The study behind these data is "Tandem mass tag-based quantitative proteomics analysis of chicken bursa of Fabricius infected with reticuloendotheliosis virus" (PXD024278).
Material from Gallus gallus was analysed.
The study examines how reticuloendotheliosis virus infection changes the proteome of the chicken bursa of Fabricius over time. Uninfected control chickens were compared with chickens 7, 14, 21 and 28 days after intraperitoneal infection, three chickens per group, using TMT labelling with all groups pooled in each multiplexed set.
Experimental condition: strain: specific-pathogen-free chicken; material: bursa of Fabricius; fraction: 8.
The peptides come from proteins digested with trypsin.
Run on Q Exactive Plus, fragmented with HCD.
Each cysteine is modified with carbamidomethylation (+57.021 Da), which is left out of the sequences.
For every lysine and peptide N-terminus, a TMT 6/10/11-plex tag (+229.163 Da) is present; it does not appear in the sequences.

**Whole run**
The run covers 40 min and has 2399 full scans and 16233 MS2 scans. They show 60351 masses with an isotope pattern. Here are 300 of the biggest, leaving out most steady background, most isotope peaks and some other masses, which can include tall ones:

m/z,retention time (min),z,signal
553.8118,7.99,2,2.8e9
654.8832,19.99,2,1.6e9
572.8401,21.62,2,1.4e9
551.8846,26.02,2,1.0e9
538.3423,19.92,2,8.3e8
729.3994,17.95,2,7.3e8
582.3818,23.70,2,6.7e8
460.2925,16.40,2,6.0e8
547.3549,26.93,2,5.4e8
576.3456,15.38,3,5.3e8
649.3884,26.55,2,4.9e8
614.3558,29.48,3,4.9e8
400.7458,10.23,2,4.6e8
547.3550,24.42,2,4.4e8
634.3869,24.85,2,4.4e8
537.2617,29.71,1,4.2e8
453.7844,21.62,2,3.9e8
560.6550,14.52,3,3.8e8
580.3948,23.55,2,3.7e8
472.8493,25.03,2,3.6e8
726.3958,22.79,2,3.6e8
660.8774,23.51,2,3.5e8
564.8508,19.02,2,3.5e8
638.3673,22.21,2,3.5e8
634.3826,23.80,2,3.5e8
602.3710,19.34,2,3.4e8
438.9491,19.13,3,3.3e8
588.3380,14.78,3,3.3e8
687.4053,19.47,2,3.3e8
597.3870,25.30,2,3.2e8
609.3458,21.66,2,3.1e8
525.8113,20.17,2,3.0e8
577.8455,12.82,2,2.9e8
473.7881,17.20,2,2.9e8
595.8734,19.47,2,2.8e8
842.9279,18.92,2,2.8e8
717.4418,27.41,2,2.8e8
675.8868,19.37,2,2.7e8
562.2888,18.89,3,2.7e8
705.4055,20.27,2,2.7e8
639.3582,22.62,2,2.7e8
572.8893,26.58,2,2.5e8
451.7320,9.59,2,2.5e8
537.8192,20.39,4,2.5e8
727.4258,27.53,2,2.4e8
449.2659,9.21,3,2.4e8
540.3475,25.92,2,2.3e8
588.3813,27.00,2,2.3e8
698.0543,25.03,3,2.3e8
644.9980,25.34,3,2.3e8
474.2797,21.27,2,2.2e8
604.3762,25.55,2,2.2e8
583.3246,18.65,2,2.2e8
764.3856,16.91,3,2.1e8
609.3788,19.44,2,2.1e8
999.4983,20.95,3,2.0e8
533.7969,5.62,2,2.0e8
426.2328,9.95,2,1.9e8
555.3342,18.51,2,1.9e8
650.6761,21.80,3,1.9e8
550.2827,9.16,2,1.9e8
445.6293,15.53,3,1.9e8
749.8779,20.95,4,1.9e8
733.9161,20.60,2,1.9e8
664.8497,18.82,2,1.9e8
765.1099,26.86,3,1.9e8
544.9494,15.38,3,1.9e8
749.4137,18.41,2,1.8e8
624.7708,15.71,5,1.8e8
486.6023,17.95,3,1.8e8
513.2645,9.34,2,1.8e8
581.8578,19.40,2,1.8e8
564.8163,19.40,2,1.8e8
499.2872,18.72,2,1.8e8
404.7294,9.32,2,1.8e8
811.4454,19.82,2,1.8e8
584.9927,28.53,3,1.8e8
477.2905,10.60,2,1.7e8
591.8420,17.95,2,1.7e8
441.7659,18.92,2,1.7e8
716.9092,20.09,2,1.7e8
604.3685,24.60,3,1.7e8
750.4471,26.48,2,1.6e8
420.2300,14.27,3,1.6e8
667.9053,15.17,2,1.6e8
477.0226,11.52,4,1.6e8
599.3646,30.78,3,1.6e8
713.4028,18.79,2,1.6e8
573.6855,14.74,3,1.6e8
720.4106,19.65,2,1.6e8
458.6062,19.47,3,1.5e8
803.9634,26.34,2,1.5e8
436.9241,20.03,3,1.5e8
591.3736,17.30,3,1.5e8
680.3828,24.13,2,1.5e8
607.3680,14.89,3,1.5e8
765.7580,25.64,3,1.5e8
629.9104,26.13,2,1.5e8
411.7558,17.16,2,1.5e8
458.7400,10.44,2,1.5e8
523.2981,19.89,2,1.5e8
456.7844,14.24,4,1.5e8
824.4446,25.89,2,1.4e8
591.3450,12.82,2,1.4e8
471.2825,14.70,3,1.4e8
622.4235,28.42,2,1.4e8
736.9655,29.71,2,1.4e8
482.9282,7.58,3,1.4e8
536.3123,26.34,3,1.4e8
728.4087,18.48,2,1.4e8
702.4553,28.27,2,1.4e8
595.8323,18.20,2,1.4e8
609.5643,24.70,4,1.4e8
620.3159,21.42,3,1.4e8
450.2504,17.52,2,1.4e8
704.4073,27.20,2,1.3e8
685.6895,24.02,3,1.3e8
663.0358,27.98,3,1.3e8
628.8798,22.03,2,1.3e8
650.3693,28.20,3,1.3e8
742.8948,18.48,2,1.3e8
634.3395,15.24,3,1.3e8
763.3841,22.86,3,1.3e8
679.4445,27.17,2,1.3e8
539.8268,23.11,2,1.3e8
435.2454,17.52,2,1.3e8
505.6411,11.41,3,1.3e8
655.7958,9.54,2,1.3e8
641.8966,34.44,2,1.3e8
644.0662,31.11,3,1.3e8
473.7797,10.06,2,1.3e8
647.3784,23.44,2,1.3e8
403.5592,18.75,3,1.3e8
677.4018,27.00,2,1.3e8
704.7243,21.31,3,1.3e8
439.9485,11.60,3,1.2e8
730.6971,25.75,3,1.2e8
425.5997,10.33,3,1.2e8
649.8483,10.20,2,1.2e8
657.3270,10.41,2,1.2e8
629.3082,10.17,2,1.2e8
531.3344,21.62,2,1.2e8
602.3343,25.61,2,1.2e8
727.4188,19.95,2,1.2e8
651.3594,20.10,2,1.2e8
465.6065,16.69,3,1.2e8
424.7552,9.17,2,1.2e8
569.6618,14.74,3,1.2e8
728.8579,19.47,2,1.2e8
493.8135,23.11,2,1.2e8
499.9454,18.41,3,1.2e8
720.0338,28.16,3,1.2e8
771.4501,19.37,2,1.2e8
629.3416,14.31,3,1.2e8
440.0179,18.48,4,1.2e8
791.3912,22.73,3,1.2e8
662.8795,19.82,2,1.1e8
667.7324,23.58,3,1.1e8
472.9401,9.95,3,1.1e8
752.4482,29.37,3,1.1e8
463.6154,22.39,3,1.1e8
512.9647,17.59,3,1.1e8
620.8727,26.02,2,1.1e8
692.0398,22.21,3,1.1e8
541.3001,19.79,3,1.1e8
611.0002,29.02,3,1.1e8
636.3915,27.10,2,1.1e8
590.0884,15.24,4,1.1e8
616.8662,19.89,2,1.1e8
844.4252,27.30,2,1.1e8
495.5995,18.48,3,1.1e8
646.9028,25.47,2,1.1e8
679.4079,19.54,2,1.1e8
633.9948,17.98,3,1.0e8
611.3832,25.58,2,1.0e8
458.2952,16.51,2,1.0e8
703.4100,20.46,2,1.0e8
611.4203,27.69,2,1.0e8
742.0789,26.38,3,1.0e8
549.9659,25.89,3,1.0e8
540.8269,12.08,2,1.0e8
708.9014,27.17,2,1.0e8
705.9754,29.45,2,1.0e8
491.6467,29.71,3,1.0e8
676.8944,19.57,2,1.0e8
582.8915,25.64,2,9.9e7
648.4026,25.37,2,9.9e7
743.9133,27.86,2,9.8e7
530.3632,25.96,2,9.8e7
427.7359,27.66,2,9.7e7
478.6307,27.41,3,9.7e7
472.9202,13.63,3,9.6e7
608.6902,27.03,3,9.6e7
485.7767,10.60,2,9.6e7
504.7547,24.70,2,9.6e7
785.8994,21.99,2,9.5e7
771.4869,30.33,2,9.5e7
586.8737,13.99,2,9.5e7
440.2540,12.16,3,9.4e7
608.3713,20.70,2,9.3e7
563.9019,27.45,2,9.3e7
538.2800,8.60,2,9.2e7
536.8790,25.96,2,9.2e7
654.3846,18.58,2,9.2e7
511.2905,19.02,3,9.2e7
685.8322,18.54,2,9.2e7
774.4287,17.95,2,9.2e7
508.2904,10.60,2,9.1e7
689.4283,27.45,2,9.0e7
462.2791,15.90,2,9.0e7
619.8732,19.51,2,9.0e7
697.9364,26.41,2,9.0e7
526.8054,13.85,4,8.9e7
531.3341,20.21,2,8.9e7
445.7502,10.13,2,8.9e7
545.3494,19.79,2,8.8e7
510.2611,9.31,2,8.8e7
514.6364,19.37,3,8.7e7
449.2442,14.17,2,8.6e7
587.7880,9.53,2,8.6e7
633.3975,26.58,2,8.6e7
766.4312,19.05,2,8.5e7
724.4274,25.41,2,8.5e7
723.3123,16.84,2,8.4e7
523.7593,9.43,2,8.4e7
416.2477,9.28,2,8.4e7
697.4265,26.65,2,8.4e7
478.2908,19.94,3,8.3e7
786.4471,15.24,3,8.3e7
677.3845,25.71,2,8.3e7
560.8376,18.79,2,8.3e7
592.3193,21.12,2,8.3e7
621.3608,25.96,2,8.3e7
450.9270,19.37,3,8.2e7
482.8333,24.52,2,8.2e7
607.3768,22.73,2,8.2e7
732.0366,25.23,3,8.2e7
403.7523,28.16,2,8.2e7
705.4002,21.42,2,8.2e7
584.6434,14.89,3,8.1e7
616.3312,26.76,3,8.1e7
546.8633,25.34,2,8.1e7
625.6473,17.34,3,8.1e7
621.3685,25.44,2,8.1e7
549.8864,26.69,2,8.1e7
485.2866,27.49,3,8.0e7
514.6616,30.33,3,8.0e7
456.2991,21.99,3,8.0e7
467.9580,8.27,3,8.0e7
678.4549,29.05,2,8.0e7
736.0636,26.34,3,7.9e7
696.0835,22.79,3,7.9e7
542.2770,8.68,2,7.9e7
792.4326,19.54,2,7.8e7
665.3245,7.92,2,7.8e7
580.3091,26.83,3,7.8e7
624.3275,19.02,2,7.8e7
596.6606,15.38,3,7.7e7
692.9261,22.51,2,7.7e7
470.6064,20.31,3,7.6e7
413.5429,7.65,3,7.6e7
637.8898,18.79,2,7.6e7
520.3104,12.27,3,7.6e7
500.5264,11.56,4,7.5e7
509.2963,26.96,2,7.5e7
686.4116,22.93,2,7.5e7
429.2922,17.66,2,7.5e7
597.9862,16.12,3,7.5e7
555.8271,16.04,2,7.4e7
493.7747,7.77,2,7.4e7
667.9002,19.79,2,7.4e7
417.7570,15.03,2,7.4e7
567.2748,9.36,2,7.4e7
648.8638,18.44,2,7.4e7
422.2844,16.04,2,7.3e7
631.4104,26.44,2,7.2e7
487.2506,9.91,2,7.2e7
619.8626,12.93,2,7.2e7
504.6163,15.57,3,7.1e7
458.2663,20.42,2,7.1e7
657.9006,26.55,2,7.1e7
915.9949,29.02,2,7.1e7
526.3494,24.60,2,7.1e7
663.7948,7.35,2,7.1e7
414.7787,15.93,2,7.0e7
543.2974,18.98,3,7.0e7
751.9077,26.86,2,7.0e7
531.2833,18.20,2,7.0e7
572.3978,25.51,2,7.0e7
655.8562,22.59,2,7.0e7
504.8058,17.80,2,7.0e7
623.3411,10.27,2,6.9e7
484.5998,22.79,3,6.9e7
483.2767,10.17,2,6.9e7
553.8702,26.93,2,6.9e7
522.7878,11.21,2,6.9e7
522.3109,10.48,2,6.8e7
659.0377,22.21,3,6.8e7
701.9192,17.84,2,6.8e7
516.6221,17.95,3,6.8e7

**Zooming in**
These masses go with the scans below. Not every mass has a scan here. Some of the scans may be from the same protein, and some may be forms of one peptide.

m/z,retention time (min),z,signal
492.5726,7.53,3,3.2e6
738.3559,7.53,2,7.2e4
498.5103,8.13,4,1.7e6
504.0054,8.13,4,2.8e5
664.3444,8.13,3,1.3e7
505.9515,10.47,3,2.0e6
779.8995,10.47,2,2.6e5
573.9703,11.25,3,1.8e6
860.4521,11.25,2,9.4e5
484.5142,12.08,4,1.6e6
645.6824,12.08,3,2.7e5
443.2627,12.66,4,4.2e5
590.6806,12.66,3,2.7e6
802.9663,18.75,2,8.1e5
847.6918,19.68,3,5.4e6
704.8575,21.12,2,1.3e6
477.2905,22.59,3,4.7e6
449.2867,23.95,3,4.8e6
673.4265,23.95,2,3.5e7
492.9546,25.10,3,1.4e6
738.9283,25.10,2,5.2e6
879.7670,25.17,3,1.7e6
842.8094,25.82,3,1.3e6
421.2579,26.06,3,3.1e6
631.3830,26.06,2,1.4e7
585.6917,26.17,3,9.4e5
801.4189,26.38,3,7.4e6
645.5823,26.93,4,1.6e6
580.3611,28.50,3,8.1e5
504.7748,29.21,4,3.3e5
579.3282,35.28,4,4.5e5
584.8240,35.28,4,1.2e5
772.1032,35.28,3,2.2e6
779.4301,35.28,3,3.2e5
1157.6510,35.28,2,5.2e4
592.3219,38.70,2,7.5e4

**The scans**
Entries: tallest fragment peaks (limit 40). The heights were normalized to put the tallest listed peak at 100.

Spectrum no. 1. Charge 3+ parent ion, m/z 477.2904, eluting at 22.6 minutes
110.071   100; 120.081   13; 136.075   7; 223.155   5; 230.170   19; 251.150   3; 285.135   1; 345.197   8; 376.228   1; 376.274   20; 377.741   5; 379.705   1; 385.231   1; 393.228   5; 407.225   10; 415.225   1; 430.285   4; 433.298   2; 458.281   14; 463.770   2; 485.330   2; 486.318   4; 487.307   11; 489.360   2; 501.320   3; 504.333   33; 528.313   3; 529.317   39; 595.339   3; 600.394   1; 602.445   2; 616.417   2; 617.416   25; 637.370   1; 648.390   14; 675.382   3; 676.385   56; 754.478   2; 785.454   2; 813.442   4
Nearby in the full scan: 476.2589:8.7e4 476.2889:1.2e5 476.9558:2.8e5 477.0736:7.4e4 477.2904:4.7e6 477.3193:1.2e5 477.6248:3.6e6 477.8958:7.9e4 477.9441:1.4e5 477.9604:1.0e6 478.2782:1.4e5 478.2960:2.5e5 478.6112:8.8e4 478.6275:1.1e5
Fragment assignments:
- y1, 376.274
- y2, 504.333
- y3, 617.416
- y4, 754.478
- y4²⁺, 377.741
- b1, 345.197
- b2, 458.281
- b3, 529.317
- b4, 676.385
- b5, 813.442
- b5²⁺, 407.225
- b6²⁺, 463.770
- y2-NH3, 487.307
- y3-NH3, 600.394
- a2, 430.285
- a3, 501.320
- a4, 648.390
- a5, 785.454
- HL-CO internal, 223.155
- HL internal, 251.150
- FH internal, 285.135
- imm. H, 110.071
- imm. F, 120.081
- intact tag, 230.170
Possible sequences: {"DIAFHLQK": "near certain, 99%"}
Protein: tRNA-uridine aminocarboxypropyltransferase 1 (DTWD1, A0A3Q2U7Z9)

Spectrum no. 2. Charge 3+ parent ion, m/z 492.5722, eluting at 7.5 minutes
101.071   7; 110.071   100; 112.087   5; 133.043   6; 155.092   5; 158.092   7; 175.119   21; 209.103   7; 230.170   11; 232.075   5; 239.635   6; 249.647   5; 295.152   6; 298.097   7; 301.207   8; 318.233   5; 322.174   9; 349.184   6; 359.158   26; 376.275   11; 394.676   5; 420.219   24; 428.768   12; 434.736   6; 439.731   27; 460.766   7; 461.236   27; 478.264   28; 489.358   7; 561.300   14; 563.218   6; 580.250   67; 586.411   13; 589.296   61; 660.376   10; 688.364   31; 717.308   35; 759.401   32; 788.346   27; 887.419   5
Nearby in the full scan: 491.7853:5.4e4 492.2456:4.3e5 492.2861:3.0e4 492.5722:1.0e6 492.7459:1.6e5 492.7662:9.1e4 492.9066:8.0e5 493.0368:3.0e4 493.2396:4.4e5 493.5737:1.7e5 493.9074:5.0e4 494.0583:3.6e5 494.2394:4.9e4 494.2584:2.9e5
Fragment assignments:
- y1, 175.119
- y3, 349.184
- y4, 420.219
- y5, 580.250
- y6, 717.308
- y6²⁺, 359.158
- y7, 788.346
- y7²⁺, 394.676
- y8, 887.419
- b1, 301.207
- b2, 461.236
- b3, 589.296
- b4, 688.364
- b5, 759.401
- y1-NH3, 158.092
- y5-NH3, 563.218
- b6-H2O²⁺, 439.731
- a3, 561.300
- AH internal, 209.103
- CA internal, 232.075
- HC internal, 298.097
- imm. Q, 101.071
- imm. H, 110.071
- imm. R-NH3, 112.087
- imm. C(cam), 133.043
- intact tag, 230.170
Possible sequences: {"ACQVAHCASSR": "near certain, 99%"}
Protein: histone acetyltransferase (CREBBP, A0A8V0YW69)

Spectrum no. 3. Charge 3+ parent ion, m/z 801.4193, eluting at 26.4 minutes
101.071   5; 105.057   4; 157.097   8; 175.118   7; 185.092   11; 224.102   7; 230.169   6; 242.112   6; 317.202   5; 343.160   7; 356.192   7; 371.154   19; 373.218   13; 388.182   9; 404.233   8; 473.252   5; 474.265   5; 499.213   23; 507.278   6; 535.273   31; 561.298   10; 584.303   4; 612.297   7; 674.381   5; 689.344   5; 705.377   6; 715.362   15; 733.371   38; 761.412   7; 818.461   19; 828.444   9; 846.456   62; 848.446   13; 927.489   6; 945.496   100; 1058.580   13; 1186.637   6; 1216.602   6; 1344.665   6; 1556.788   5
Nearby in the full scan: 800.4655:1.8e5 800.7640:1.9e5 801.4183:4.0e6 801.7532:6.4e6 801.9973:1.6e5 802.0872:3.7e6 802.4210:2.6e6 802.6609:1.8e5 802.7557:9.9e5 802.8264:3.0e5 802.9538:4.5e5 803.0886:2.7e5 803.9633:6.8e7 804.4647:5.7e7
Fragment assignments:
- y1, 175.118
- y3, 373.218
- y4, 474.265
- y5, 561.298
- y6, 674.381
- y7, 761.412
- y8, 848.446
- y9, 945.496
- y9²⁺, 473.252
- y10, 1058.580
- y11, 1186.637
- y15, 1556.788
- b1, 317.202
- b2, 404.233
- b3, 535.273
- b5, 733.371
- b6, 846.456
- b10, 1216.602
- b11, 1344.665
- y3-NH3, 356.192
- y9-H2O, 927.489
- b5-H2O, 715.362
- b6-H2O, 828.444
- a3, 507.278
- a5, 705.377
- a6, 818.461
- PS-CO internal, 157.097
- PS internal, 185.092
- PSG-H2O internal, 224.102
- PSG internal, 242.112
- PSGE internal, 371.154
- PSGEQ internal, 499.213
- PSGEQL internal, 612.297
- imm. Q, 101.071
- intact tag, 230.169
Possible sequences: {"SSMPTLPSGEQLPSSLSTPTR": "near certain, 99%"}
Protein: NECAP endocytosis associated 2 (NECAP2, A0A8V0ZDW5)

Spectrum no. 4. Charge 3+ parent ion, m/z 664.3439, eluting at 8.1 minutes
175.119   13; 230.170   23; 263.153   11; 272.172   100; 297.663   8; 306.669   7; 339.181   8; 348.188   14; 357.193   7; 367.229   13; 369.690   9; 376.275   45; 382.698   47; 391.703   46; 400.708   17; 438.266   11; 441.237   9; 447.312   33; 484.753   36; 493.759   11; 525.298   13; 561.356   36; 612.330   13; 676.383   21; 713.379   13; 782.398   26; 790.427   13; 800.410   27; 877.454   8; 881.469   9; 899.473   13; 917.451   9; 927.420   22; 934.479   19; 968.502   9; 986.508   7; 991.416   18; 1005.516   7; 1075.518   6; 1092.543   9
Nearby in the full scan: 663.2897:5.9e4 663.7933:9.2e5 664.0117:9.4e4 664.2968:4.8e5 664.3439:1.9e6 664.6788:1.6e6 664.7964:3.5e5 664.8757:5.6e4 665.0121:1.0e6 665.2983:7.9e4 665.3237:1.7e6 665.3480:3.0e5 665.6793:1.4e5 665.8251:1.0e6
Fragment assignments:
- y1, 376.275
- y2, 447.312
- y3, 561.356
- y4, 676.383
- y5, 790.427
- y6, 877.454
- y7, 934.479
- y8, 1005.516
- y9, 1092.543
- b1, 367.229
- b2, 438.266
- b3, 525.298
- b3²⁺, 263.153
- b4, 612.330
- b4²⁺, 306.669
- b5, 713.379
- b5²⁺, 357.193
- b6, 800.410
- b6²⁺, 400.708
- b7, 899.473
- b8, 986.508
- b8²⁺, 493.759
- y7-NH3, 917.451
- y9-NH3, 1075.518
- b4-H2O²⁺, 297.663
- b5-H2O²⁺, 348.188
- b6-H2O, 782.398
- b6-H2O²⁺, 391.703
- b7-H2O, 881.469
- b7-H2O²⁺, 441.237
- b8-H2O, 968.502
- b8-H2O²⁺, 484.753
- intact tag, 230.170
Possible sequences: {"HASSTSVSAGSNDNAK": "near certain, 99%"}
Protein: Glutaredoxin-3 (GLRX3, A0A8V0X242)

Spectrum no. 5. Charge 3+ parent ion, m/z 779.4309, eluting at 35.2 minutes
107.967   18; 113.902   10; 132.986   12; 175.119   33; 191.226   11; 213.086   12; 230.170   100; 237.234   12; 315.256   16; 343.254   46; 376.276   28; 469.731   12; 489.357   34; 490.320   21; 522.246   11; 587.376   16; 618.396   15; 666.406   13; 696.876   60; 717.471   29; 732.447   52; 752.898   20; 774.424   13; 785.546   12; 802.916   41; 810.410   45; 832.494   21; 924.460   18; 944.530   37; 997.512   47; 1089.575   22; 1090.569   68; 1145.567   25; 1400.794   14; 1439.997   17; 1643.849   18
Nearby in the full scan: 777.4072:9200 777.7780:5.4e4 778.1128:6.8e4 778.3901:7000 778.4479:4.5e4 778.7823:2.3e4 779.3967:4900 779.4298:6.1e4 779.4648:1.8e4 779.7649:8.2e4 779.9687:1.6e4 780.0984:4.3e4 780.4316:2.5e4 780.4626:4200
Fragment assignments:
- y1, 376.276
- y2, 489.357
- y3, 618.396
- y4, 717.471
- y5, 832.494
- y10²⁺, 696.876
- y12²⁺, 802.916
- y15²⁺, 997.512
- b1, 343.254
- b2, 490.320
- b4, 732.447
- b6, 944.530
- a1, 315.256
- PD internal, 213.086
- intact tag, 230.170
Possible sequences: {"LFLEPDVINPDDVELK + a sodium ion in place of a proton (+21.982 Da) (site open)": "very likely, 90%"}
Protein: Flap endonuclease 1 (FEN1, Q5ZLN4)

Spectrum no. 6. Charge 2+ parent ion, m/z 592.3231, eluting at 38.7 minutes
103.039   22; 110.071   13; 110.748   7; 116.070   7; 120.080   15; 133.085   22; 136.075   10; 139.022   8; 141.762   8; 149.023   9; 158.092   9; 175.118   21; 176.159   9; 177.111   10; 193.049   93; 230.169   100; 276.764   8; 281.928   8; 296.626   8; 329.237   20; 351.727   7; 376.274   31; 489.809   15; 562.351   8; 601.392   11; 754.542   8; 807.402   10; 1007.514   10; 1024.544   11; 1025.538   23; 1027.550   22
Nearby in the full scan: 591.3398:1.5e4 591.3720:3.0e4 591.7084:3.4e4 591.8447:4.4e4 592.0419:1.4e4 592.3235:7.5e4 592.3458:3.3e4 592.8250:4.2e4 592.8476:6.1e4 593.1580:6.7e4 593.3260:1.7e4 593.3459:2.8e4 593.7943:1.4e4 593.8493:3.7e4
Fragment assignments: no assignments
Possible sequences: not identified

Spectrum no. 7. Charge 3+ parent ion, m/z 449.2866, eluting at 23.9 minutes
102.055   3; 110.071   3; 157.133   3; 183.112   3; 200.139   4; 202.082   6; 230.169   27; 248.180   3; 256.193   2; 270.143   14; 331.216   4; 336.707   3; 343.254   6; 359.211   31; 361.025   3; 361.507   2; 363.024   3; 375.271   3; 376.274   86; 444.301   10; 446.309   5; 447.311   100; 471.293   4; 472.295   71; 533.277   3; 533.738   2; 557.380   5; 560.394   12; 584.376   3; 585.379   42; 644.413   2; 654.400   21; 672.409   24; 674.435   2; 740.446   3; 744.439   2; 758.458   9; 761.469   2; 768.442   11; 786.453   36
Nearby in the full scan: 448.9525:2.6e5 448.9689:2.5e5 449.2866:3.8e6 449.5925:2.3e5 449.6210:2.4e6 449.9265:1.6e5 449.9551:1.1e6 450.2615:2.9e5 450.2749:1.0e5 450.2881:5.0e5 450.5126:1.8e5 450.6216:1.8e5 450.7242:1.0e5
Fragment assignments:
- y1, 376.274
- y2, 447.311
- y3, 560.394
- y4, 674.435
- y5, 761.469
- b1, 359.211
- b2, 472.295
- b3, 585.379
- b4, 672.409
- b5, 786.453
- y5-NH3, 744.439
- b4-H2O, 654.400
- b5-H2O, 768.442
- a1, 331.216
- a2, 444.301
- a3, 557.380
- a4, 644.413
- a5, 758.458
- SN internal, 202.082
- imm. E, 102.055
- intact tag, 230.169
Possible sequences: {"EIISNLAK": "near certain, 99%"}
Protein: Splicing factor 3B subunit 1 (SF3B1, E1C2C3)

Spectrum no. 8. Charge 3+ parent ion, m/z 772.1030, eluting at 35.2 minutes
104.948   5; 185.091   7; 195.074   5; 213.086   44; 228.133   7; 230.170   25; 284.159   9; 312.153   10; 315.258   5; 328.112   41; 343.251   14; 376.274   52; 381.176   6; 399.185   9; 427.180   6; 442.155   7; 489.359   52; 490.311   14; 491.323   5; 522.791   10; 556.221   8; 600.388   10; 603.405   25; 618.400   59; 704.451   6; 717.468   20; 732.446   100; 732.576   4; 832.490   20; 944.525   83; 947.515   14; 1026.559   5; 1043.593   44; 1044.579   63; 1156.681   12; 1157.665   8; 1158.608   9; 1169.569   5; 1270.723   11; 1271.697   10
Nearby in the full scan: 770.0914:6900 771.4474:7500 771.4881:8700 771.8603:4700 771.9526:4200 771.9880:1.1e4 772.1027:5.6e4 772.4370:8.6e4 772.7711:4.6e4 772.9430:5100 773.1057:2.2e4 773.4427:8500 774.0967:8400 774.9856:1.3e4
Against scan 5, the neutral mass is about 21.98 Da lighter. Recurring here: scan 5's b1, b4, b6, y1, y2, y3, y4 and y5.
Fragment assignments:
- y1, 376.274
- y2, 489.359
- y3, 618.400
- y4, 717.468
- y5, 832.490
- y6, 947.515
- y7, 1044.579
- y7²⁺, 522.791
- y8, 1158.608
- y9, 1271.697
- b1, 343.251
- b3, 603.405
- b4, 732.446
- b6, 944.525
- b7, 1043.593
- b8, 1156.681
- b9, 1270.723
- y3-H2O, 600.388
- y7-H2O, 1026.559
- a1, 315.258
- a4, 704.451
- PD-CO internal, 185.091
- PD internal, 213.086
- IN internal, 228.133
- PDV internal, 312.153
- PDD internal, 328.112
- PDDV internal, 427.180
- NPDD internal, 442.155
- PDDVE internal, 556.221
- intact tag, 230.170
Possible sequences: {"LFLEPDVINPDDVELK": "near certain, 99%"}
Protein: Flap endonuclease 1 (FEN1, Q5ZLN4)

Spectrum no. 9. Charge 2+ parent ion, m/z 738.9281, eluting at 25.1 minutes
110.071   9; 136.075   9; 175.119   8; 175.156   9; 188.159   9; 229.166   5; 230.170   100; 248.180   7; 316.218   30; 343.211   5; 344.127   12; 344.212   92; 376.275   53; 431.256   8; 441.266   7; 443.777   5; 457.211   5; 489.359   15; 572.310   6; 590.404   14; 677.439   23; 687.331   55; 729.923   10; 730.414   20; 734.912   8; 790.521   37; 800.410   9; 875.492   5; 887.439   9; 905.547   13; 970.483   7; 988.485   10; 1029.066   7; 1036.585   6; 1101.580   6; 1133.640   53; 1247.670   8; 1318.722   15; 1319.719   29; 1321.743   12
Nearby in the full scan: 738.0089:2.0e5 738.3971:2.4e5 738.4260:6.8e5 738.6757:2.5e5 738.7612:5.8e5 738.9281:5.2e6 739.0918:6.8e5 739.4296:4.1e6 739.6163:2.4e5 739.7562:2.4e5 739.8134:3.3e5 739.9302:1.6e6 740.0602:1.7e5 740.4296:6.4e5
Fragment assignments:
- y1, 376.275
- y2, 489.359
- y3, 590.404
- y4, 677.439
- y5, 790.521
- y6, 905.547
- y7, 1036.585
- y8, 1133.640
- b1, 344.212
- b2, 441.266
- b3, 572.310
- b4, 687.331
- b5, 800.410
- b6, 887.439
- b7, 988.485
- b8, 1101.580
- b7-H2O, 970.483
- a1, 316.218
- p-H2O²⁺, 729.923
- p-NH3²⁺, 730.414
- PMD internal, 344.127
- PMDL internal, 457.211
- intact tag, 230.170
Possible sequences: {"NPMDLSTIK": "near certain, 99%"}
Protein: histone acetyltransferase (CREBBP, A0A8V0YW69)

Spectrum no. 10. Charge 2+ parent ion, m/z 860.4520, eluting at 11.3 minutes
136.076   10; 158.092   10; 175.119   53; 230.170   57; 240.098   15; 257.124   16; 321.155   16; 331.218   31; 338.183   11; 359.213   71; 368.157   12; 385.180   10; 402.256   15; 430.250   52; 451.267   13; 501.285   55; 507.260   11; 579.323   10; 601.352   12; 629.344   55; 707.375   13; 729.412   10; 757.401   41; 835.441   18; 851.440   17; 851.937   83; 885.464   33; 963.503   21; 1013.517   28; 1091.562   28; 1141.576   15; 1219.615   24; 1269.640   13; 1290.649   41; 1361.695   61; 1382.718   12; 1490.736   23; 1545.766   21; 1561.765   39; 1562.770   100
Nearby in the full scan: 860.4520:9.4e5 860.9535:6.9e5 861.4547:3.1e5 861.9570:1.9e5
Fragment assignments:
- y1, 175.119
- y2, 338.183
- y3, 451.267
- y4, 579.323
- y5, 707.375
- y6, 835.441
- y7, 963.503
- y8, 1091.562
- y9, 1219.615
- y10, 1290.649
- y11, 1361.695
- b1, 359.213
- b2, 430.250
- b3, 501.285
- b4, 629.344
- b5, 757.401
- b6, 885.464
- b7, 1013.517
- b8, 1141.576
- b9, 1269.640
- b10, 1382.718
- b11, 1545.766
- y1-NH3, 158.092
- y2-NH3, 321.155
- a1, 331.218
- a2, 402.256
- a4, 601.352
- a5, 729.412
- p-H2O²⁺, 851.440
- p-NH3²⁺, 851.937
- QQ internal, 257.124
- QQQ internal, 385.180
- imm. Y, 136.076
- intact tag, 230.170
Possible sequences: {"EAAQQQQQQLYR": "near certain, 99%"}
Protein: histone acetyltransferase (CREBBP, A0A8V0YW69)

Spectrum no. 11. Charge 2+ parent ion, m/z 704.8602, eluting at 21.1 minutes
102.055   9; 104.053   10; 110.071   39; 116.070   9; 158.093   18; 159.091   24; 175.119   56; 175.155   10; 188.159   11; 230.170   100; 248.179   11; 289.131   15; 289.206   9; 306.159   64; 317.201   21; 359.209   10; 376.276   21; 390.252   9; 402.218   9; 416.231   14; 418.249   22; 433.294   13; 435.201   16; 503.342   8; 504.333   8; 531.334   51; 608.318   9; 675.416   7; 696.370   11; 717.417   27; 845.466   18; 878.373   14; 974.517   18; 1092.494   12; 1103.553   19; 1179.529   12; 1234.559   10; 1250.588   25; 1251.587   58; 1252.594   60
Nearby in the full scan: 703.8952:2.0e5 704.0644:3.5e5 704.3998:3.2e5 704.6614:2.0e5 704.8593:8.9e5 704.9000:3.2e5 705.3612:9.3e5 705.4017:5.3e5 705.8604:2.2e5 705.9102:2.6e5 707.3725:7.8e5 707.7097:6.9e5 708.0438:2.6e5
Fragment assignments:
- y1, 175.119
- y2, 306.159
- y3, 435.201
- y6, 878.373
- b1, 317.201
- b2, 418.249
- b3, 531.334
- b4, 717.417
- b5, 845.466
- b6, 974.517
- b7, 1103.553
- y1-NH3, 158.093
- y2-NH3, 289.131
- a1, 289.206
- a2, 390.252
- a3, 503.342
- imm. E, 102.055
- imm. M, 104.053
- imm. W, 159.091
- intact tag, 230.170
Possible sequences: {"STLWQEEMR": "near certain, 99%"}
Protein: Myosin phosphatase Rho interacting protein (MPRIP, A0A8V0ZLK7)

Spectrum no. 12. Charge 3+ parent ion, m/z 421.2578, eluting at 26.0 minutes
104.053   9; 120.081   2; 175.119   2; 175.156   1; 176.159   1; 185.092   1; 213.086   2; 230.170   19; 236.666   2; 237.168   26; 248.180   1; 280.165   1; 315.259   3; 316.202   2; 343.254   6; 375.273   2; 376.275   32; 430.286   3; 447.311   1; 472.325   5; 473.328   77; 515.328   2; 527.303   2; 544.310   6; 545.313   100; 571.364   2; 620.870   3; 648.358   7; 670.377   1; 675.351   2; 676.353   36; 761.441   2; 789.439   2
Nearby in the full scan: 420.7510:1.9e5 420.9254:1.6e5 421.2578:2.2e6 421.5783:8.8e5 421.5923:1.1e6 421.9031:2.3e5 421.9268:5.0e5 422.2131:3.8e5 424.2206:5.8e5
Fragment assignments:
- y1, 376.275
- y2, 473.328
- y2²⁺, 237.168
- b1, 343.254
- b2, 430.286
- b3, 545.313
- b4, 676.353
- b5, 789.439
- b3-H2O, 527.303
- a1, 315.259
- a4, 648.358
- a5, 761.441
- imm. M, 104.053
- intact tag, 230.170
Possible sequences: {"LSDMIPK": "near certain, 99%"}
Protein: Integrin beta (ITGB2, A0A8V0YJ29)

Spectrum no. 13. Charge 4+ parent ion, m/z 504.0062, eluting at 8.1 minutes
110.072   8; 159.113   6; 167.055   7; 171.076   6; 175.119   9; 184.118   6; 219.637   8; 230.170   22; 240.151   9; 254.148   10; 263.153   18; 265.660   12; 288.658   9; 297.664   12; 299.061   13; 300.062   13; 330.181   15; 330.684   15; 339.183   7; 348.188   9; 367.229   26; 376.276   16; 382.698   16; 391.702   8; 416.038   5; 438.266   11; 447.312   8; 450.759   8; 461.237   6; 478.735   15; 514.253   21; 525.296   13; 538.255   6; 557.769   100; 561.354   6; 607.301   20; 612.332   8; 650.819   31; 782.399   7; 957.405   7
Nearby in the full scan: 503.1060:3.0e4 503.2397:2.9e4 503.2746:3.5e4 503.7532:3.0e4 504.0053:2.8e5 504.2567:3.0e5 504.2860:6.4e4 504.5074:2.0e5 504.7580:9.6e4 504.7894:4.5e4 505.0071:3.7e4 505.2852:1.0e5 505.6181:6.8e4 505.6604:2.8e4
Relative to scan 4, this peptide measures about 21.99 Da heavier. Shared peaks include that scan's b1, b2, b3, b3²⁺, b4, y1, y2 and y3.
Fragment assignments:
- y1, 376.276
- y2, 447.312
- y3, 561.354
- y7²⁺, 478.735
- y8²⁺, 514.253
- y9²⁺, 557.769
- y10²⁺, 607.301
- y11²⁺, 650.819
- b1, 367.229
- b1²⁺, 184.118
- b2, 438.266
- b2²⁺, 219.637
- b3, 525.296
- b3²⁺, 263.153
- b4, 612.332
- b3-H2O²⁺, 254.148
- b4-H2O²⁺, 297.664
- b5-H2O²⁺, 348.188
- b6-H2O, 782.399
- b6-H2O²⁺, 391.702
- imm. H, 110.072
- intact tag, 230.170
Possible sequences: {"HASSTSVSAGSNDNAK with a sodium ion in place of a proton (+21.982 Da) (unlocalised)": "very likely, 90%"}
Protein: Glutaredoxin-3 (GLRX3, A0A8V0X242)

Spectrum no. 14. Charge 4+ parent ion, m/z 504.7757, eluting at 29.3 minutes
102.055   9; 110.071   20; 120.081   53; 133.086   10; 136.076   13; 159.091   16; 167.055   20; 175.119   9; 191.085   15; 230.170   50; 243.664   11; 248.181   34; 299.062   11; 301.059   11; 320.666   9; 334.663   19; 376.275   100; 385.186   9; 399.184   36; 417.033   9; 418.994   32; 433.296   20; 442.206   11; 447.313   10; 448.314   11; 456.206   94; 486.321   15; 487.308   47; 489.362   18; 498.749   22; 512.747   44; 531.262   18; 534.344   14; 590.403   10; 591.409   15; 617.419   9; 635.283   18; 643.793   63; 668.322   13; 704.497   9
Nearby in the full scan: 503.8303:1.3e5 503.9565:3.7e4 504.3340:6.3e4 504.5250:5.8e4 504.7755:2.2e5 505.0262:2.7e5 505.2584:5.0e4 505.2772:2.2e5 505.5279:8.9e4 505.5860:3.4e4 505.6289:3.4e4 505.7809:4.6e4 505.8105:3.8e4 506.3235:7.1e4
Fragment assignments:
- y1, 376.275
- y3, 617.419
- b3, 531.262
- b4, 668.322
- b4²⁺, 334.663
- b5²⁺, 399.184
- b6²⁺, 456.206
- b7²⁺, 512.747
- b9²⁺, 643.793
- y2-H2O, 486.321
- y2-NH3, 487.308
- b9-NH3²⁺, 635.283
- imm. E, 102.055
- imm. H, 110.071
- imm. F, 120.081
- intact tag, 230.170
Possible sequences: {"DADHENLFDLIQK": "near certain, 99%"}
Protein: dual-specificity kinase (CLK1, A0A8V1A7H8)

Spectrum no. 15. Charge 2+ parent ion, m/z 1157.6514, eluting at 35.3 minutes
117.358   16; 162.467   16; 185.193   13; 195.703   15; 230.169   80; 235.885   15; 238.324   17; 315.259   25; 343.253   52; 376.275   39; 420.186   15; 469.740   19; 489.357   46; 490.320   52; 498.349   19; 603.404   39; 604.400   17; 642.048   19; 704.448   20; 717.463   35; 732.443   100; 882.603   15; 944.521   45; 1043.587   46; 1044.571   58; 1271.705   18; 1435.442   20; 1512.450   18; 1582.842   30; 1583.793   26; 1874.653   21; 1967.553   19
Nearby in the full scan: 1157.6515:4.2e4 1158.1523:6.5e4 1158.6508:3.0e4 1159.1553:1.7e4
The same neutral mass as scan 8, in a different charge state and at about the same time. Shared peaks include scan 8's b4, b6, b7, y1, y2, y4, y7 and y9.
Fragment assignments:
- y1, 376.275
- y2, 489.357
- y4, 717.463
- y7, 1044.571
- y9, 1271.705
- y12, 1582.842
- b1, 343.253
- b2, 490.320
- b3, 603.404
- b4, 732.443
- b6, 944.521
- b7, 1043.587
- a1, 315.259
- a4, 704.448
- intact tag, 230.169
Possible sequences: {"LFLEPDVINPDDVELK": "near certain, 99%"}
Protein: Flap endonuclease 1 (FEN1, Q5ZLN4)

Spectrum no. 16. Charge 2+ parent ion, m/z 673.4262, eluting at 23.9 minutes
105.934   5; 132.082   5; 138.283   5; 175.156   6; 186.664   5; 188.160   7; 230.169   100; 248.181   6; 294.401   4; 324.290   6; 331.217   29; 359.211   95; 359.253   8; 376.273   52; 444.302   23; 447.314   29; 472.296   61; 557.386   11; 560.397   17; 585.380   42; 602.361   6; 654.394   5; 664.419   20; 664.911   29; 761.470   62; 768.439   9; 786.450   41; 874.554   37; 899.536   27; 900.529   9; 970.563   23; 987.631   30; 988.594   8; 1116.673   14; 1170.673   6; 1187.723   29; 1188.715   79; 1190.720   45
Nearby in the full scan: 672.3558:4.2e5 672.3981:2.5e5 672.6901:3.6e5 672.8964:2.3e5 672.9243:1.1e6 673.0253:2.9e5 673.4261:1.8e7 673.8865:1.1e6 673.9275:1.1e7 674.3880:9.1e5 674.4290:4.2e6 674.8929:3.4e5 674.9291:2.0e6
The same neutral mass as scan 7, in a different charge state and at about the same time. Shared peaks include scan 7's b1, b2, b3, b5, y1, y2, y3 and y5.
Fragment assignments:
- y1, 376.273
- y2, 447.314
- y3, 560.397
- y5, 761.470
- y6, 874.554
- y7, 987.631
- b1, 359.211
- b2, 472.296
- b3, 585.380
- b5, 786.450
- b6, 899.536
- b7, 970.563
- y1-NH3, 359.253
- b4-H2O, 654.394
- b5-H2O, 768.439
- a1, 331.217
- a2, 444.302
- a3, 557.386
- p-H2O²⁺, 664.419
- p-NH3²⁺, 664.911
- intact tag, 230.169
Possible sequences: {"EIISNLAK": "near certain, 99%"}
Protein: Splicing factor 3B subunit 1 (SF3B1, E1C2C3)

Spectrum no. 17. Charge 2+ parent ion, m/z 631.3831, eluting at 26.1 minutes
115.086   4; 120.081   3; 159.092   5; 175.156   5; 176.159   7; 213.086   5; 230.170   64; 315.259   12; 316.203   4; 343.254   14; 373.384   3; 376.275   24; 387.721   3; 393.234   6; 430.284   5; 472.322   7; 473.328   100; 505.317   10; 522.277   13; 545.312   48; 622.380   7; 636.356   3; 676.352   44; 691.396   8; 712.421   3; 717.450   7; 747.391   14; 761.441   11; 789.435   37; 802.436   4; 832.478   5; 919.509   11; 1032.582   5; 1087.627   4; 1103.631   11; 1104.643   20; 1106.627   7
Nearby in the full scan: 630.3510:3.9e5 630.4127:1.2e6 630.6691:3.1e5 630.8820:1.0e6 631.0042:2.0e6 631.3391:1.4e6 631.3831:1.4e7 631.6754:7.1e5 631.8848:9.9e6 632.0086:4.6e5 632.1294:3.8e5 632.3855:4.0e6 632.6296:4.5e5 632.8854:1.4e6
Same neutral mass as scan 12, at another charge and at about the same time. Shared peaks include scan 12's b1, b2, b3, b4, b5, y1 and y2.
Fragment assignments:
- y1, 376.275
- y2, 473.328
- y4, 717.450
- y5, 832.478
- y6, 919.509
- b1, 343.254
- b2, 430.284
- b3, 545.312
- b4, 676.352
- b5, 789.435
- a1, 315.259
- a5, 761.441
- p-H2O²⁺, 622.380
- intact tag, 230.170
Possible sequences: {"LSDMIPK": "near certain, 99%"}
Protein: Integrin beta (ITGB2, A0A8V0YJ29)

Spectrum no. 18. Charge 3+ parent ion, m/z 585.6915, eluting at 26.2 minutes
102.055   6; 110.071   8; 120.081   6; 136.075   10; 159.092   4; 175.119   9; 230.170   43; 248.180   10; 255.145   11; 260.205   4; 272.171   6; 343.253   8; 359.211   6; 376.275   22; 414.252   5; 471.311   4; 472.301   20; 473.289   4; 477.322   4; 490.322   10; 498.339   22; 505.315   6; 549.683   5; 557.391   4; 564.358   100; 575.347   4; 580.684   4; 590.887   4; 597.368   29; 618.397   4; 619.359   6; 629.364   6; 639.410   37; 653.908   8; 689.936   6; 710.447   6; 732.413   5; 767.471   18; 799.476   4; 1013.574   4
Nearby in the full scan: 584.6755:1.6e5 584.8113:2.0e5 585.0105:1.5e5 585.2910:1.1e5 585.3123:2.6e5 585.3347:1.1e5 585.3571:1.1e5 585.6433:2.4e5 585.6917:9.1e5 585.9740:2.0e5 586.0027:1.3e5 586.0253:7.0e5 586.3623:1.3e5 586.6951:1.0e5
Fragment assignments:
- y1, 175.119
- y2, 272.171
- y4, 498.339
- y8²⁺, 590.887
- y9²⁺, 639.410
- y10²⁺, 689.936
- b7²⁺, 629.364
- y2-NH3, 255.145
- b2-CH4SO, 414.252
- p-CH4SO³⁺, 564.358
- intact tag, 230.170
Possible sequences: {"M(ox)TPPIKDLLPR": "near certain, 99%"}
Protein: Splicing factor 3B subunit 1 (SF3B1, E1C2C3)

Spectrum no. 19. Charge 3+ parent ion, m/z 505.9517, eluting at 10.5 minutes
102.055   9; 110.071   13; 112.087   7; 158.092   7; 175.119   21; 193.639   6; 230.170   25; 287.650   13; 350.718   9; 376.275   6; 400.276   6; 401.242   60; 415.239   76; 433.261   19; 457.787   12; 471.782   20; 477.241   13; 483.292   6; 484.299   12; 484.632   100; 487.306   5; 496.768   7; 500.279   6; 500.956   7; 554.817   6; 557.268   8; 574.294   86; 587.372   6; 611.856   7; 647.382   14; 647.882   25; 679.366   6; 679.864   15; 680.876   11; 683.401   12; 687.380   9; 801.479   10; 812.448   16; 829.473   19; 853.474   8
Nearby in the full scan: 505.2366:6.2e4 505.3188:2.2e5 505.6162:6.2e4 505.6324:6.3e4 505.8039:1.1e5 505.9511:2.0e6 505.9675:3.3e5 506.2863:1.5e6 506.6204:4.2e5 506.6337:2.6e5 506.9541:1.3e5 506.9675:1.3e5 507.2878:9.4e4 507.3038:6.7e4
Fragment assignments:
- y1, 175.119
- y4, 477.241
- y5, 574.294
- y5²⁺, 287.650
- y6, 687.380
- b1²⁺, 193.639
- b4²⁺, 350.718
- b5, 829.473
- b5²⁺, 415.239
- b6²⁺, 471.782
- y1-NH3, 158.092
- y5-NH3, 557.268
- b4-NH3, 683.401
- b5-NH3, 812.448
- b8-H2O²⁺, 554.817
- a5, 801.479
- p-NH3³⁺, 500.279
- imm. E, 102.055
- imm. R-NH3, 112.087
- intact tag, 230.170
Possible sequences: {"RVTNEIPSNTR": "near certain, 99%"}
Protein: DNA repair endonuclease XPF (ERCC4, A0A8V0ZKQ1)

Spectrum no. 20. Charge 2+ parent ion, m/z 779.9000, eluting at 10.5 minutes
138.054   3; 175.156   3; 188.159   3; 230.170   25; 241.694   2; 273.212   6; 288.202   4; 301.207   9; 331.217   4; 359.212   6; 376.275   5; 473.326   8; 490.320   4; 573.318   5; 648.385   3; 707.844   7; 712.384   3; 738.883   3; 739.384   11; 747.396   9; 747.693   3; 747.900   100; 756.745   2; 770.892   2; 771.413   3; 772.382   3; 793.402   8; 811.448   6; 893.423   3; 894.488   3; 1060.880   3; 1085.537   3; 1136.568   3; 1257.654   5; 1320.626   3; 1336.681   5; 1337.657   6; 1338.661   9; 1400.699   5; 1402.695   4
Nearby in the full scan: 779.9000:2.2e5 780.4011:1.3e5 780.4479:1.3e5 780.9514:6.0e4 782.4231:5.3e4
Fragment assignments:
- y1, 376.275
- y2, 490.320
- y4, 648.385
- y5, 811.448
- b1, 359.212
- y6-CH4SO, 894.488
- a1, 331.217
- a3, 573.318
- p-CH4SO²⁺, 747.900
- p-H2O²⁺, 770.892
- intact tag, 230.170
Possible sequences: {"ENQM(ox)YGTNK": "likely, 80%", "something unlisted": "long shot, 20%"}
Protein: Kinesin-like protein (KIF23, A0A1D5PDE8), if the peptide is right

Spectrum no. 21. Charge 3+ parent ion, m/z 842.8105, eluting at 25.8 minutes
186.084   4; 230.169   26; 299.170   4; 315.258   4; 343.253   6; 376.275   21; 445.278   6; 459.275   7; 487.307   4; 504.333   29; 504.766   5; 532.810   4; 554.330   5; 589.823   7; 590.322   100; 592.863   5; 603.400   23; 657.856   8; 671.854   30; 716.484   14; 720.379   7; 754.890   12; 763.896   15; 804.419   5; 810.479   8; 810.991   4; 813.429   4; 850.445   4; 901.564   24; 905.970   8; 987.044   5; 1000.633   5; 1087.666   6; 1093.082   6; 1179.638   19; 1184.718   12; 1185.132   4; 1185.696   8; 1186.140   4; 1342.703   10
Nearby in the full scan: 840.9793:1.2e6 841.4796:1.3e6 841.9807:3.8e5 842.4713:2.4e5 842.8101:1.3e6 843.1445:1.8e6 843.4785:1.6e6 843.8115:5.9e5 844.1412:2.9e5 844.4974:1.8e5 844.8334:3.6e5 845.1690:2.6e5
Fragment assignments:
- y1, 376.275
- y2, 504.333
- y3, 603.400
- y4, 716.484
- y6, 901.564
- y7, 1000.633
- y8, 1087.666
- y9, 1184.718
- y9²⁺, 592.863
- b4²⁺, 459.275
- b5²⁺, 532.810
- b6, 1179.638
- b6²⁺, 590.322
- b7, 1342.703
- b7²⁺, 671.854
- b8²⁺, 720.379
- b9²⁺, 763.896
- b10²⁺, 813.429
- b12²⁺, 905.970
- y2-NH3, 487.307
- b9-H2O²⁺, 754.890
- b10-H2O²⁺, 804.419
- GQL internal, 299.170
- intact tag, 230.169
Possible sequences: {"KSNEFDYPSVGQLVQK": "near certain, 99%"}
Protein: Integrin beta (ITGB2, A0A8V0YJ29)

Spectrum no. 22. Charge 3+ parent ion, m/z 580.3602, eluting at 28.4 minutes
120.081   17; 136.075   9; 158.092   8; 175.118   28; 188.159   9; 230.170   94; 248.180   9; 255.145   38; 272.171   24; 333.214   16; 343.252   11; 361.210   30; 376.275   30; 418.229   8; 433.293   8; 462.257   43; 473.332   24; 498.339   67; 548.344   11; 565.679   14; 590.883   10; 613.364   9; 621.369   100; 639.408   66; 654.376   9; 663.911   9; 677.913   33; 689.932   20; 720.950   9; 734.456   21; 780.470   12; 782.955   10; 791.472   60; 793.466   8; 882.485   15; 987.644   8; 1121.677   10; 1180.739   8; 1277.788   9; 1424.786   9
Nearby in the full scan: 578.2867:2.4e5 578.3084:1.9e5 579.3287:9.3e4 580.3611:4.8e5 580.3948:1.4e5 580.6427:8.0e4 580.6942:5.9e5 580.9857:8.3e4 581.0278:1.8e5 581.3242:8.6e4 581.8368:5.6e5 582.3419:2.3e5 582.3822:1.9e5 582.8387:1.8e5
Compared with scan 18, this peptide measures about 15.99 Da lighter. Recurring here: scan 18's y1, y2, y4, y8²⁺, y9²⁺ and y10²⁺. Moved by the same mass, divided by the ion's charge: that scan's b7²⁺ to 621.369.
Fragment assignments:
- y1, 175.118
- y2, 272.171
- y4, 498.339
- y5, 613.364
- y8²⁺, 590.883
- y9²⁺, 639.408
- y10²⁺, 689.932
- b1, 361.210
- b2, 462.257
- b7²⁺, 621.369
- b8²⁺, 677.913
- b9²⁺, 734.456
- y1-NH3, 158.092
- y2-NH3, 255.145
- a1, 333.214
- intact tag, 230.170
Possible sequences: {"MTPPIKDLLPR": "near certain, 99%"}
Protein: Splicing factor 3B subunit 1 (SF3B1, E1C2C3)

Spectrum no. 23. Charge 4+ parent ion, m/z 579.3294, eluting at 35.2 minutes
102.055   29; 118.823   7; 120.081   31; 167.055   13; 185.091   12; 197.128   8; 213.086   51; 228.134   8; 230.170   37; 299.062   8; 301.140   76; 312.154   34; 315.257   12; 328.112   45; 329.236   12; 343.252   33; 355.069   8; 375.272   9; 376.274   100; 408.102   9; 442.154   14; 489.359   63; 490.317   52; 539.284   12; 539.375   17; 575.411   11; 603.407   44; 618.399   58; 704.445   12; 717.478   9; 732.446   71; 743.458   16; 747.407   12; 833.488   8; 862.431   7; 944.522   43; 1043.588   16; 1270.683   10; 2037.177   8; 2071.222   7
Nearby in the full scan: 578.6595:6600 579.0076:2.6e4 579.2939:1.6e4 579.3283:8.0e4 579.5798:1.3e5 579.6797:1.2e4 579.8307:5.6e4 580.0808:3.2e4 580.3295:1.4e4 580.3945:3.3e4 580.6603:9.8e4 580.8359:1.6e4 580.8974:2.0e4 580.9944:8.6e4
Same neutral mass as scan 15, in a different charge state and at about the same time. Recurring here: scan 15's b2, b3, b4, b6, b7, y1, y2 and y4.
Fragment assignments:
- y1, 376.274
- y2, 489.359
- y3, 618.399
- y4, 717.478
- b1, 343.252
- b2, 490.317
- b3, 603.407
- b4, 732.446
- b6, 944.522
- b7, 1043.588
- a1, 315.257
- a3, 575.411
- PD-CO internal, 185.091
- PD internal, 213.086
- IN internal, 228.134
- PDV internal, 312.154
- PDD internal, 328.112
- NPDD internal, 442.154
- PDVIN internal, 539.284
- imm. E, 102.055
- imm. F, 120.081
- intact tag, 230.170
Possible sequences: {"LFLEPDVINPDDVELK": "near certain, 99%"}
Protein: Flap endonuclease 1 (FEN1, Q5ZLN4)

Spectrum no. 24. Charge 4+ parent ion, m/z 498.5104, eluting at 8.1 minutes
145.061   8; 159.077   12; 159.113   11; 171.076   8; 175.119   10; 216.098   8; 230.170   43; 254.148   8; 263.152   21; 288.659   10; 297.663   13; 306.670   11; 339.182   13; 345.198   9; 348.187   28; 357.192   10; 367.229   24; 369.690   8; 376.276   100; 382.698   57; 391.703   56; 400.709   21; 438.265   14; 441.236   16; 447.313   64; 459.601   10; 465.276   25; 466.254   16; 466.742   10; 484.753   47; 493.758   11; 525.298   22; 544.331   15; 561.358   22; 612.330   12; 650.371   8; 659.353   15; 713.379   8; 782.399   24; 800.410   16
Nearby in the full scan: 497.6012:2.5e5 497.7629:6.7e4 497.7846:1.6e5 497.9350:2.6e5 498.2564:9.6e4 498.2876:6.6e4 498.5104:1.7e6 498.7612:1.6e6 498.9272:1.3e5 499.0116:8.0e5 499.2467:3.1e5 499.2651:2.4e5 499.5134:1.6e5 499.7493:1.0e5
The same neutral mass as scan 4, in a different charge state and at about the same time. The peaks in common include that scan's b5, b5²⁺, b6, b6²⁺, b8²⁺, y1, y2 and y3.
Fragment assignments:
- y1, 376.276
- y2, 447.313
- y3, 561.358
- b1, 367.229
- b2, 438.265
- b3, 525.298
- b3²⁺, 263.152
- b4, 612.330
- b4²⁺, 306.670
- b5, 713.379
- b5²⁺, 357.192
- b6, 800.410
- b6²⁺, 400.709
- b8²⁺, 493.758
- y3-NH3, 544.331
- y4-NH3, 659.353
- b3-H2O²⁺, 254.148
- b4-H2O²⁺, 297.663
- b5-H2O²⁺, 348.187
- b6-H2O, 782.399
- b6-H2O²⁺, 391.703
- b7-H2O²⁺, 441.236
- b8-H2O²⁺, 484.753
- GS internal, 145.061
- AS internal, 159.077
- SAG internal, 216.098
- intact tag, 230.170
Possible sequences: {"HASSTSVSAGSNDNAK": "near certain, 99%"}
Protein: Glutaredoxin-3 (GLRX3, A0A8V0X242)

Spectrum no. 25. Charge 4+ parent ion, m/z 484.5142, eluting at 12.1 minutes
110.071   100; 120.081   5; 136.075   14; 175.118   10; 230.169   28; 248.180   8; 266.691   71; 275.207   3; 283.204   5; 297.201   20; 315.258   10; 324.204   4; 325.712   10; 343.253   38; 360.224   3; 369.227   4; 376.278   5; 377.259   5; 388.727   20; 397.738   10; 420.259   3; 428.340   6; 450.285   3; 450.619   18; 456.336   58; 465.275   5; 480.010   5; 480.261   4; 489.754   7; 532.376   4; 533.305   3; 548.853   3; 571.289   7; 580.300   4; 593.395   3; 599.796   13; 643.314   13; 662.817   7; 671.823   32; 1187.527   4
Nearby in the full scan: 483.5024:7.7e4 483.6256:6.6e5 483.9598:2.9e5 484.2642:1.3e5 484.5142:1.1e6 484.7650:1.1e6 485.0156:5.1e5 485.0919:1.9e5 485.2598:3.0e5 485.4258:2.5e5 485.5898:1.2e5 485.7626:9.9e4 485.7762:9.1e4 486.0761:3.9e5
Fragment assignments:
- y1, 175.118
- y2, 532.376
- y2²⁺, 266.691
- y3²⁺, 324.204
- y4²⁺, 388.727
- y6²⁺, 489.754
- y7²⁺, 571.289
- y8²⁺, 599.796
- y9²⁺, 643.314
- y10²⁺, 671.823
- b1, 343.253
- b2, 456.336
- b3, 593.395
- b3²⁺, 297.201
- b4²⁺, 325.712
- b5²⁺, 369.227
- b6²⁺, 397.738
- b9²⁺, 580.300
- y10-H2O²⁺, 662.817
- b5-H2O²⁺, 360.224
- a1, 315.258
- a2, 428.340
- p-H2O⁴⁺, 480.010
- p-NH3⁴⁺, 480.261
- imm. H, 110.071
- imm. Y, 136.075
- intact tag, 230.169
Possible sequences: {"IIHGSGYSDEDKR": "near certain, 99%"}
Protein: Guanine nucleotide-binding protein subunit alpha (GNAQ, Q5F3B5)

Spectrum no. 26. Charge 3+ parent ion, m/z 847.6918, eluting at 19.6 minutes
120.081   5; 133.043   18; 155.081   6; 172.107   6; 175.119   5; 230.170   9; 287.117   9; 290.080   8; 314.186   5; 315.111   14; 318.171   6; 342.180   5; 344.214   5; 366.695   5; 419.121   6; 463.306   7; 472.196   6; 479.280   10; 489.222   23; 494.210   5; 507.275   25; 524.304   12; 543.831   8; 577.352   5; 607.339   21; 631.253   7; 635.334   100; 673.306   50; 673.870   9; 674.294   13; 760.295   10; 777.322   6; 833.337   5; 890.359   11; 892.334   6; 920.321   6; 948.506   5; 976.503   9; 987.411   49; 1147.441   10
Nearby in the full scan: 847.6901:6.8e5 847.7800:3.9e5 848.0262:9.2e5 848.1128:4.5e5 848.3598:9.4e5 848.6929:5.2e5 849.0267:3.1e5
Fragment assignments:
- y1, 175.119
- y4, 489.222
- y6, 673.306
- y7, 833.337
- y8, 890.359
- y9, 987.411
- y9²⁺, 494.210
- y10, 1147.441
- b2, 344.214
- b3, 507.275
- b4, 635.334
- b7, 976.503
- y4-NH3, 472.196
- a3, 479.280
- a4, 607.339
- a7, 948.506
- PG internal, 155.081
- CE internal, 290.080
- CPG internal, 315.111
- PPF internal, 342.180
- CEE internal, 419.121
- PPFCE internal, 631.253
- PPFCEE internal, 760.295
- imm. F, 120.081
- imm. C(cam), 133.043
- intact tag, 230.170
Possible sequences: {"GGYQPPFCEECPGCPSPCGR": "near certain, 99%"}
Protein: Integrin beta (ITGB2, A0A8V0YJ29)

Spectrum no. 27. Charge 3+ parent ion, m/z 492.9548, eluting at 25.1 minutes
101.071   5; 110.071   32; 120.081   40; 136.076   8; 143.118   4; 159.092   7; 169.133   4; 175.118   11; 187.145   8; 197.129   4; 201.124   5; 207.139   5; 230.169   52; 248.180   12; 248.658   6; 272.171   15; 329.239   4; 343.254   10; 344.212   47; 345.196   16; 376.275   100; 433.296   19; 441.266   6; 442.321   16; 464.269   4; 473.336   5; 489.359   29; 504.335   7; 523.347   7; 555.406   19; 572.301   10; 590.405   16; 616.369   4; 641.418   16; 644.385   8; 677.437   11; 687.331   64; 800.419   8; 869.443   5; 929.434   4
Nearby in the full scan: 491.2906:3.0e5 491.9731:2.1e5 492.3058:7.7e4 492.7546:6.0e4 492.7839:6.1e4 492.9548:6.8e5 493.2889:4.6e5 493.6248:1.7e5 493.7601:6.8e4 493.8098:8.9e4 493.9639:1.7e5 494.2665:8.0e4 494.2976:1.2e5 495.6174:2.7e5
The same neutral mass as scan 9, at another charge and at about the same time. Recurring here: that scan's b2, b3, b4, b5, y1, y2, y3 and y4.
Fragment assignments:
- y1, 376.275
- y2, 489.359
- y3, 590.405
- y4, 677.437
- b1, 344.212
- b2, 441.266
- b3, 572.301
- b4, 687.331
- b5, 800.419
- b6-H2O, 869.443
- LS internal, 201.124
- intact tag, 230.169
Possible sequences: {"NPMDLSTIK": "near certain, 99%"}
Protein: histone acetyltransferase (CREBBP, A0A8V0YW69)

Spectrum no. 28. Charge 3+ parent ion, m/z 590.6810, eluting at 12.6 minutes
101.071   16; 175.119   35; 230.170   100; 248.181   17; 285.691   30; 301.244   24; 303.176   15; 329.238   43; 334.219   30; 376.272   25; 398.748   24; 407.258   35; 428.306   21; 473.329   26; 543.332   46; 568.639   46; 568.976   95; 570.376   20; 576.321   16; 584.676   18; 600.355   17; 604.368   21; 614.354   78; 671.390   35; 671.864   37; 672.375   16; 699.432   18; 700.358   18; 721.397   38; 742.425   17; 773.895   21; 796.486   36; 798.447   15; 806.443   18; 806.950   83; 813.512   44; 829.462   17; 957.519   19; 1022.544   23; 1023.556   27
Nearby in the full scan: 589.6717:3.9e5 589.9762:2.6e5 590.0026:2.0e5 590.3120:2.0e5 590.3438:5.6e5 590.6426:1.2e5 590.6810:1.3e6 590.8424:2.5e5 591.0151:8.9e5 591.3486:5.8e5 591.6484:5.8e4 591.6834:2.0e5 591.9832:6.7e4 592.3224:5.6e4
Fragment assignments:
- y1, 175.119
- y5, 813.512
- y5²⁺, 407.258
- y10²⁺, 614.354
- y11²⁺, 671.864
- y12²⁺, 721.397
- b1, 329.238
- b2, 428.306
- b3, 543.332
- b4, 600.355
- b5, 671.390
- b6, 742.425
- b7, 829.462
- b8, 957.519
- y4-NH3, 699.432
- y5-NH3, 796.486
- y5-NH3²⁺, 398.748
- a1, 301.244
- p-H2O³⁺, 584.676
- imm. Q, 101.071
- intact tag, 230.170
Possible sequences: {"VVN(deam)GAASQPPSKR": "near certain, 99%"}
Protein: Splicing factor 3B subunit 1 (SF3B1, E1C2C3)

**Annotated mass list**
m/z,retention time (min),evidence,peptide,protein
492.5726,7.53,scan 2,ACQVAHCASSR,CREBBP
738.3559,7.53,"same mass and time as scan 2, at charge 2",ACQVAHCASSR,CREBBP
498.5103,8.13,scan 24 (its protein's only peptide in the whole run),HASSTSVSAGSNDNAK,GLRX3 (rests on one peptide)
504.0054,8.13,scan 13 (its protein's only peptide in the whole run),"HASSTSVSAGSNDNAK and a sodium ion in place of a proton (+21.982 Da), position not fixed by the fragments",GLRX3 (rests on one peptide)
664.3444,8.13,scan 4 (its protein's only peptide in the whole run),HASSTSVSAGSNDNAK,GLRX3 (rests on one peptide)
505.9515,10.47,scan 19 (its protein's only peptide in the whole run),RVTNEIPSNTR,ERCC4 (rests on one peptide)
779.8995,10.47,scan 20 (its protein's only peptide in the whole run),ENQM(ox)YGTNK (uncertain),"KIF23, if the peptide is right (rests on one peptide)"
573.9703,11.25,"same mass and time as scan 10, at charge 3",EAAQQQQQQLYR,CREBBP
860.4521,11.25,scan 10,EAAQQQQQQLYR,CREBBP
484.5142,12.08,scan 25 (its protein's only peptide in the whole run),IIHGSGYSDEDKR,GNAQ (rests on one peptide)
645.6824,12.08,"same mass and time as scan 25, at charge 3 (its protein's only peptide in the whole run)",IIHGSGYSDEDKR,GNAQ (rests on one peptide)
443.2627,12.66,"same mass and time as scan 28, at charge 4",VVN(deam)GAASQPPSKR,SF3B1
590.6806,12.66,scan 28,VVN(deam)GAASQPPSKR,SF3B1
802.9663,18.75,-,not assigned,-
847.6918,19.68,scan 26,GGYQPPFCEECPGCPSPCGR,ITGB2
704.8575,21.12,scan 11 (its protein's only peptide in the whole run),STLWQEEMR,MPRIP (rests on one peptide)
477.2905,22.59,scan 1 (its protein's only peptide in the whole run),DIAFHLQK,DTWD1 (rests on one peptide)
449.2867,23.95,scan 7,EIISNLAK,SF3B1
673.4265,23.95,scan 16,EIISNLAK,SF3B1
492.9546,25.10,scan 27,NPMDLSTIK,CREBBP
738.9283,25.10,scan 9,NPMDLSTIK,CREBBP
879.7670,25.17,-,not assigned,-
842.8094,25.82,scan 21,KSNEFDYPSVGQLVQK,ITGB2
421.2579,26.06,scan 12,LSDMIPK,ITGB2
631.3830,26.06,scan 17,LSDMIPK,ITGB2
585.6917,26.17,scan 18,M(ox)TPPIKDLLPR,SF3B1
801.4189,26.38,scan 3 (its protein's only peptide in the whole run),SSMPTLPSGEQLPSSLSTPTR,NECAP2 (rests on one peptide)
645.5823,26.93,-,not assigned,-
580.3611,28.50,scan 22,MTPPIKDLLPR,SF3B1
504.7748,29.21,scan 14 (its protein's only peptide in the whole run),DADHENLFDLIQK,CLK1 (rests on one peptide)
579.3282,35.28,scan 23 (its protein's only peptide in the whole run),LFLEPDVINPDDVELK,FEN1 (rests on one peptide)
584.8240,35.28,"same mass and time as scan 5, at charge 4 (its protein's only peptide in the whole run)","LFLEPDVINPDDVELK and a sodium ion in place of a proton (+21.982 Da), position not fixed by the fragments",FEN1 (rests on one peptide)
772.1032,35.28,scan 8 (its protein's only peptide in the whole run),LFLEPDVINPDDVELK,FEN1 (rests on one peptide)
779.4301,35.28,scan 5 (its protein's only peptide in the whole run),LFLEPDVINPDDVELK + a sodium ion in place of a proton (+21.982 Da) (site open),FEN1 (rests on one peptide)
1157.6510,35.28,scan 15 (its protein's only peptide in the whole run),LFLEPDVINPDDVELK,FEN1 (rests on one peptide)
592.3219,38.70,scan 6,not assigned,-

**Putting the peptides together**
- Scans 2, 9, 10 and 27: 3 peptides of histone acetyltransferase (CREBBP, A0A8V0YW69). These scans cover residues 406-416, 1145-1153 and 1989-2000 of its 2472 residues.
- Scans 7, 16, 18, 22 and 28: 3 peptides of Splicing factor 3B subunit 1 (SF3B1, E1C2C3). These scans cover residues 182-194, 592-599 and 1006-1016 of its 1301 residues.
- Scans 12, 17, 21 and 26: 3 peptides of Integrin beta (ITGB2, A0A8V0YJ29). These scans cover residues 327-342, 365-371 and 636-655 of its 802 residues.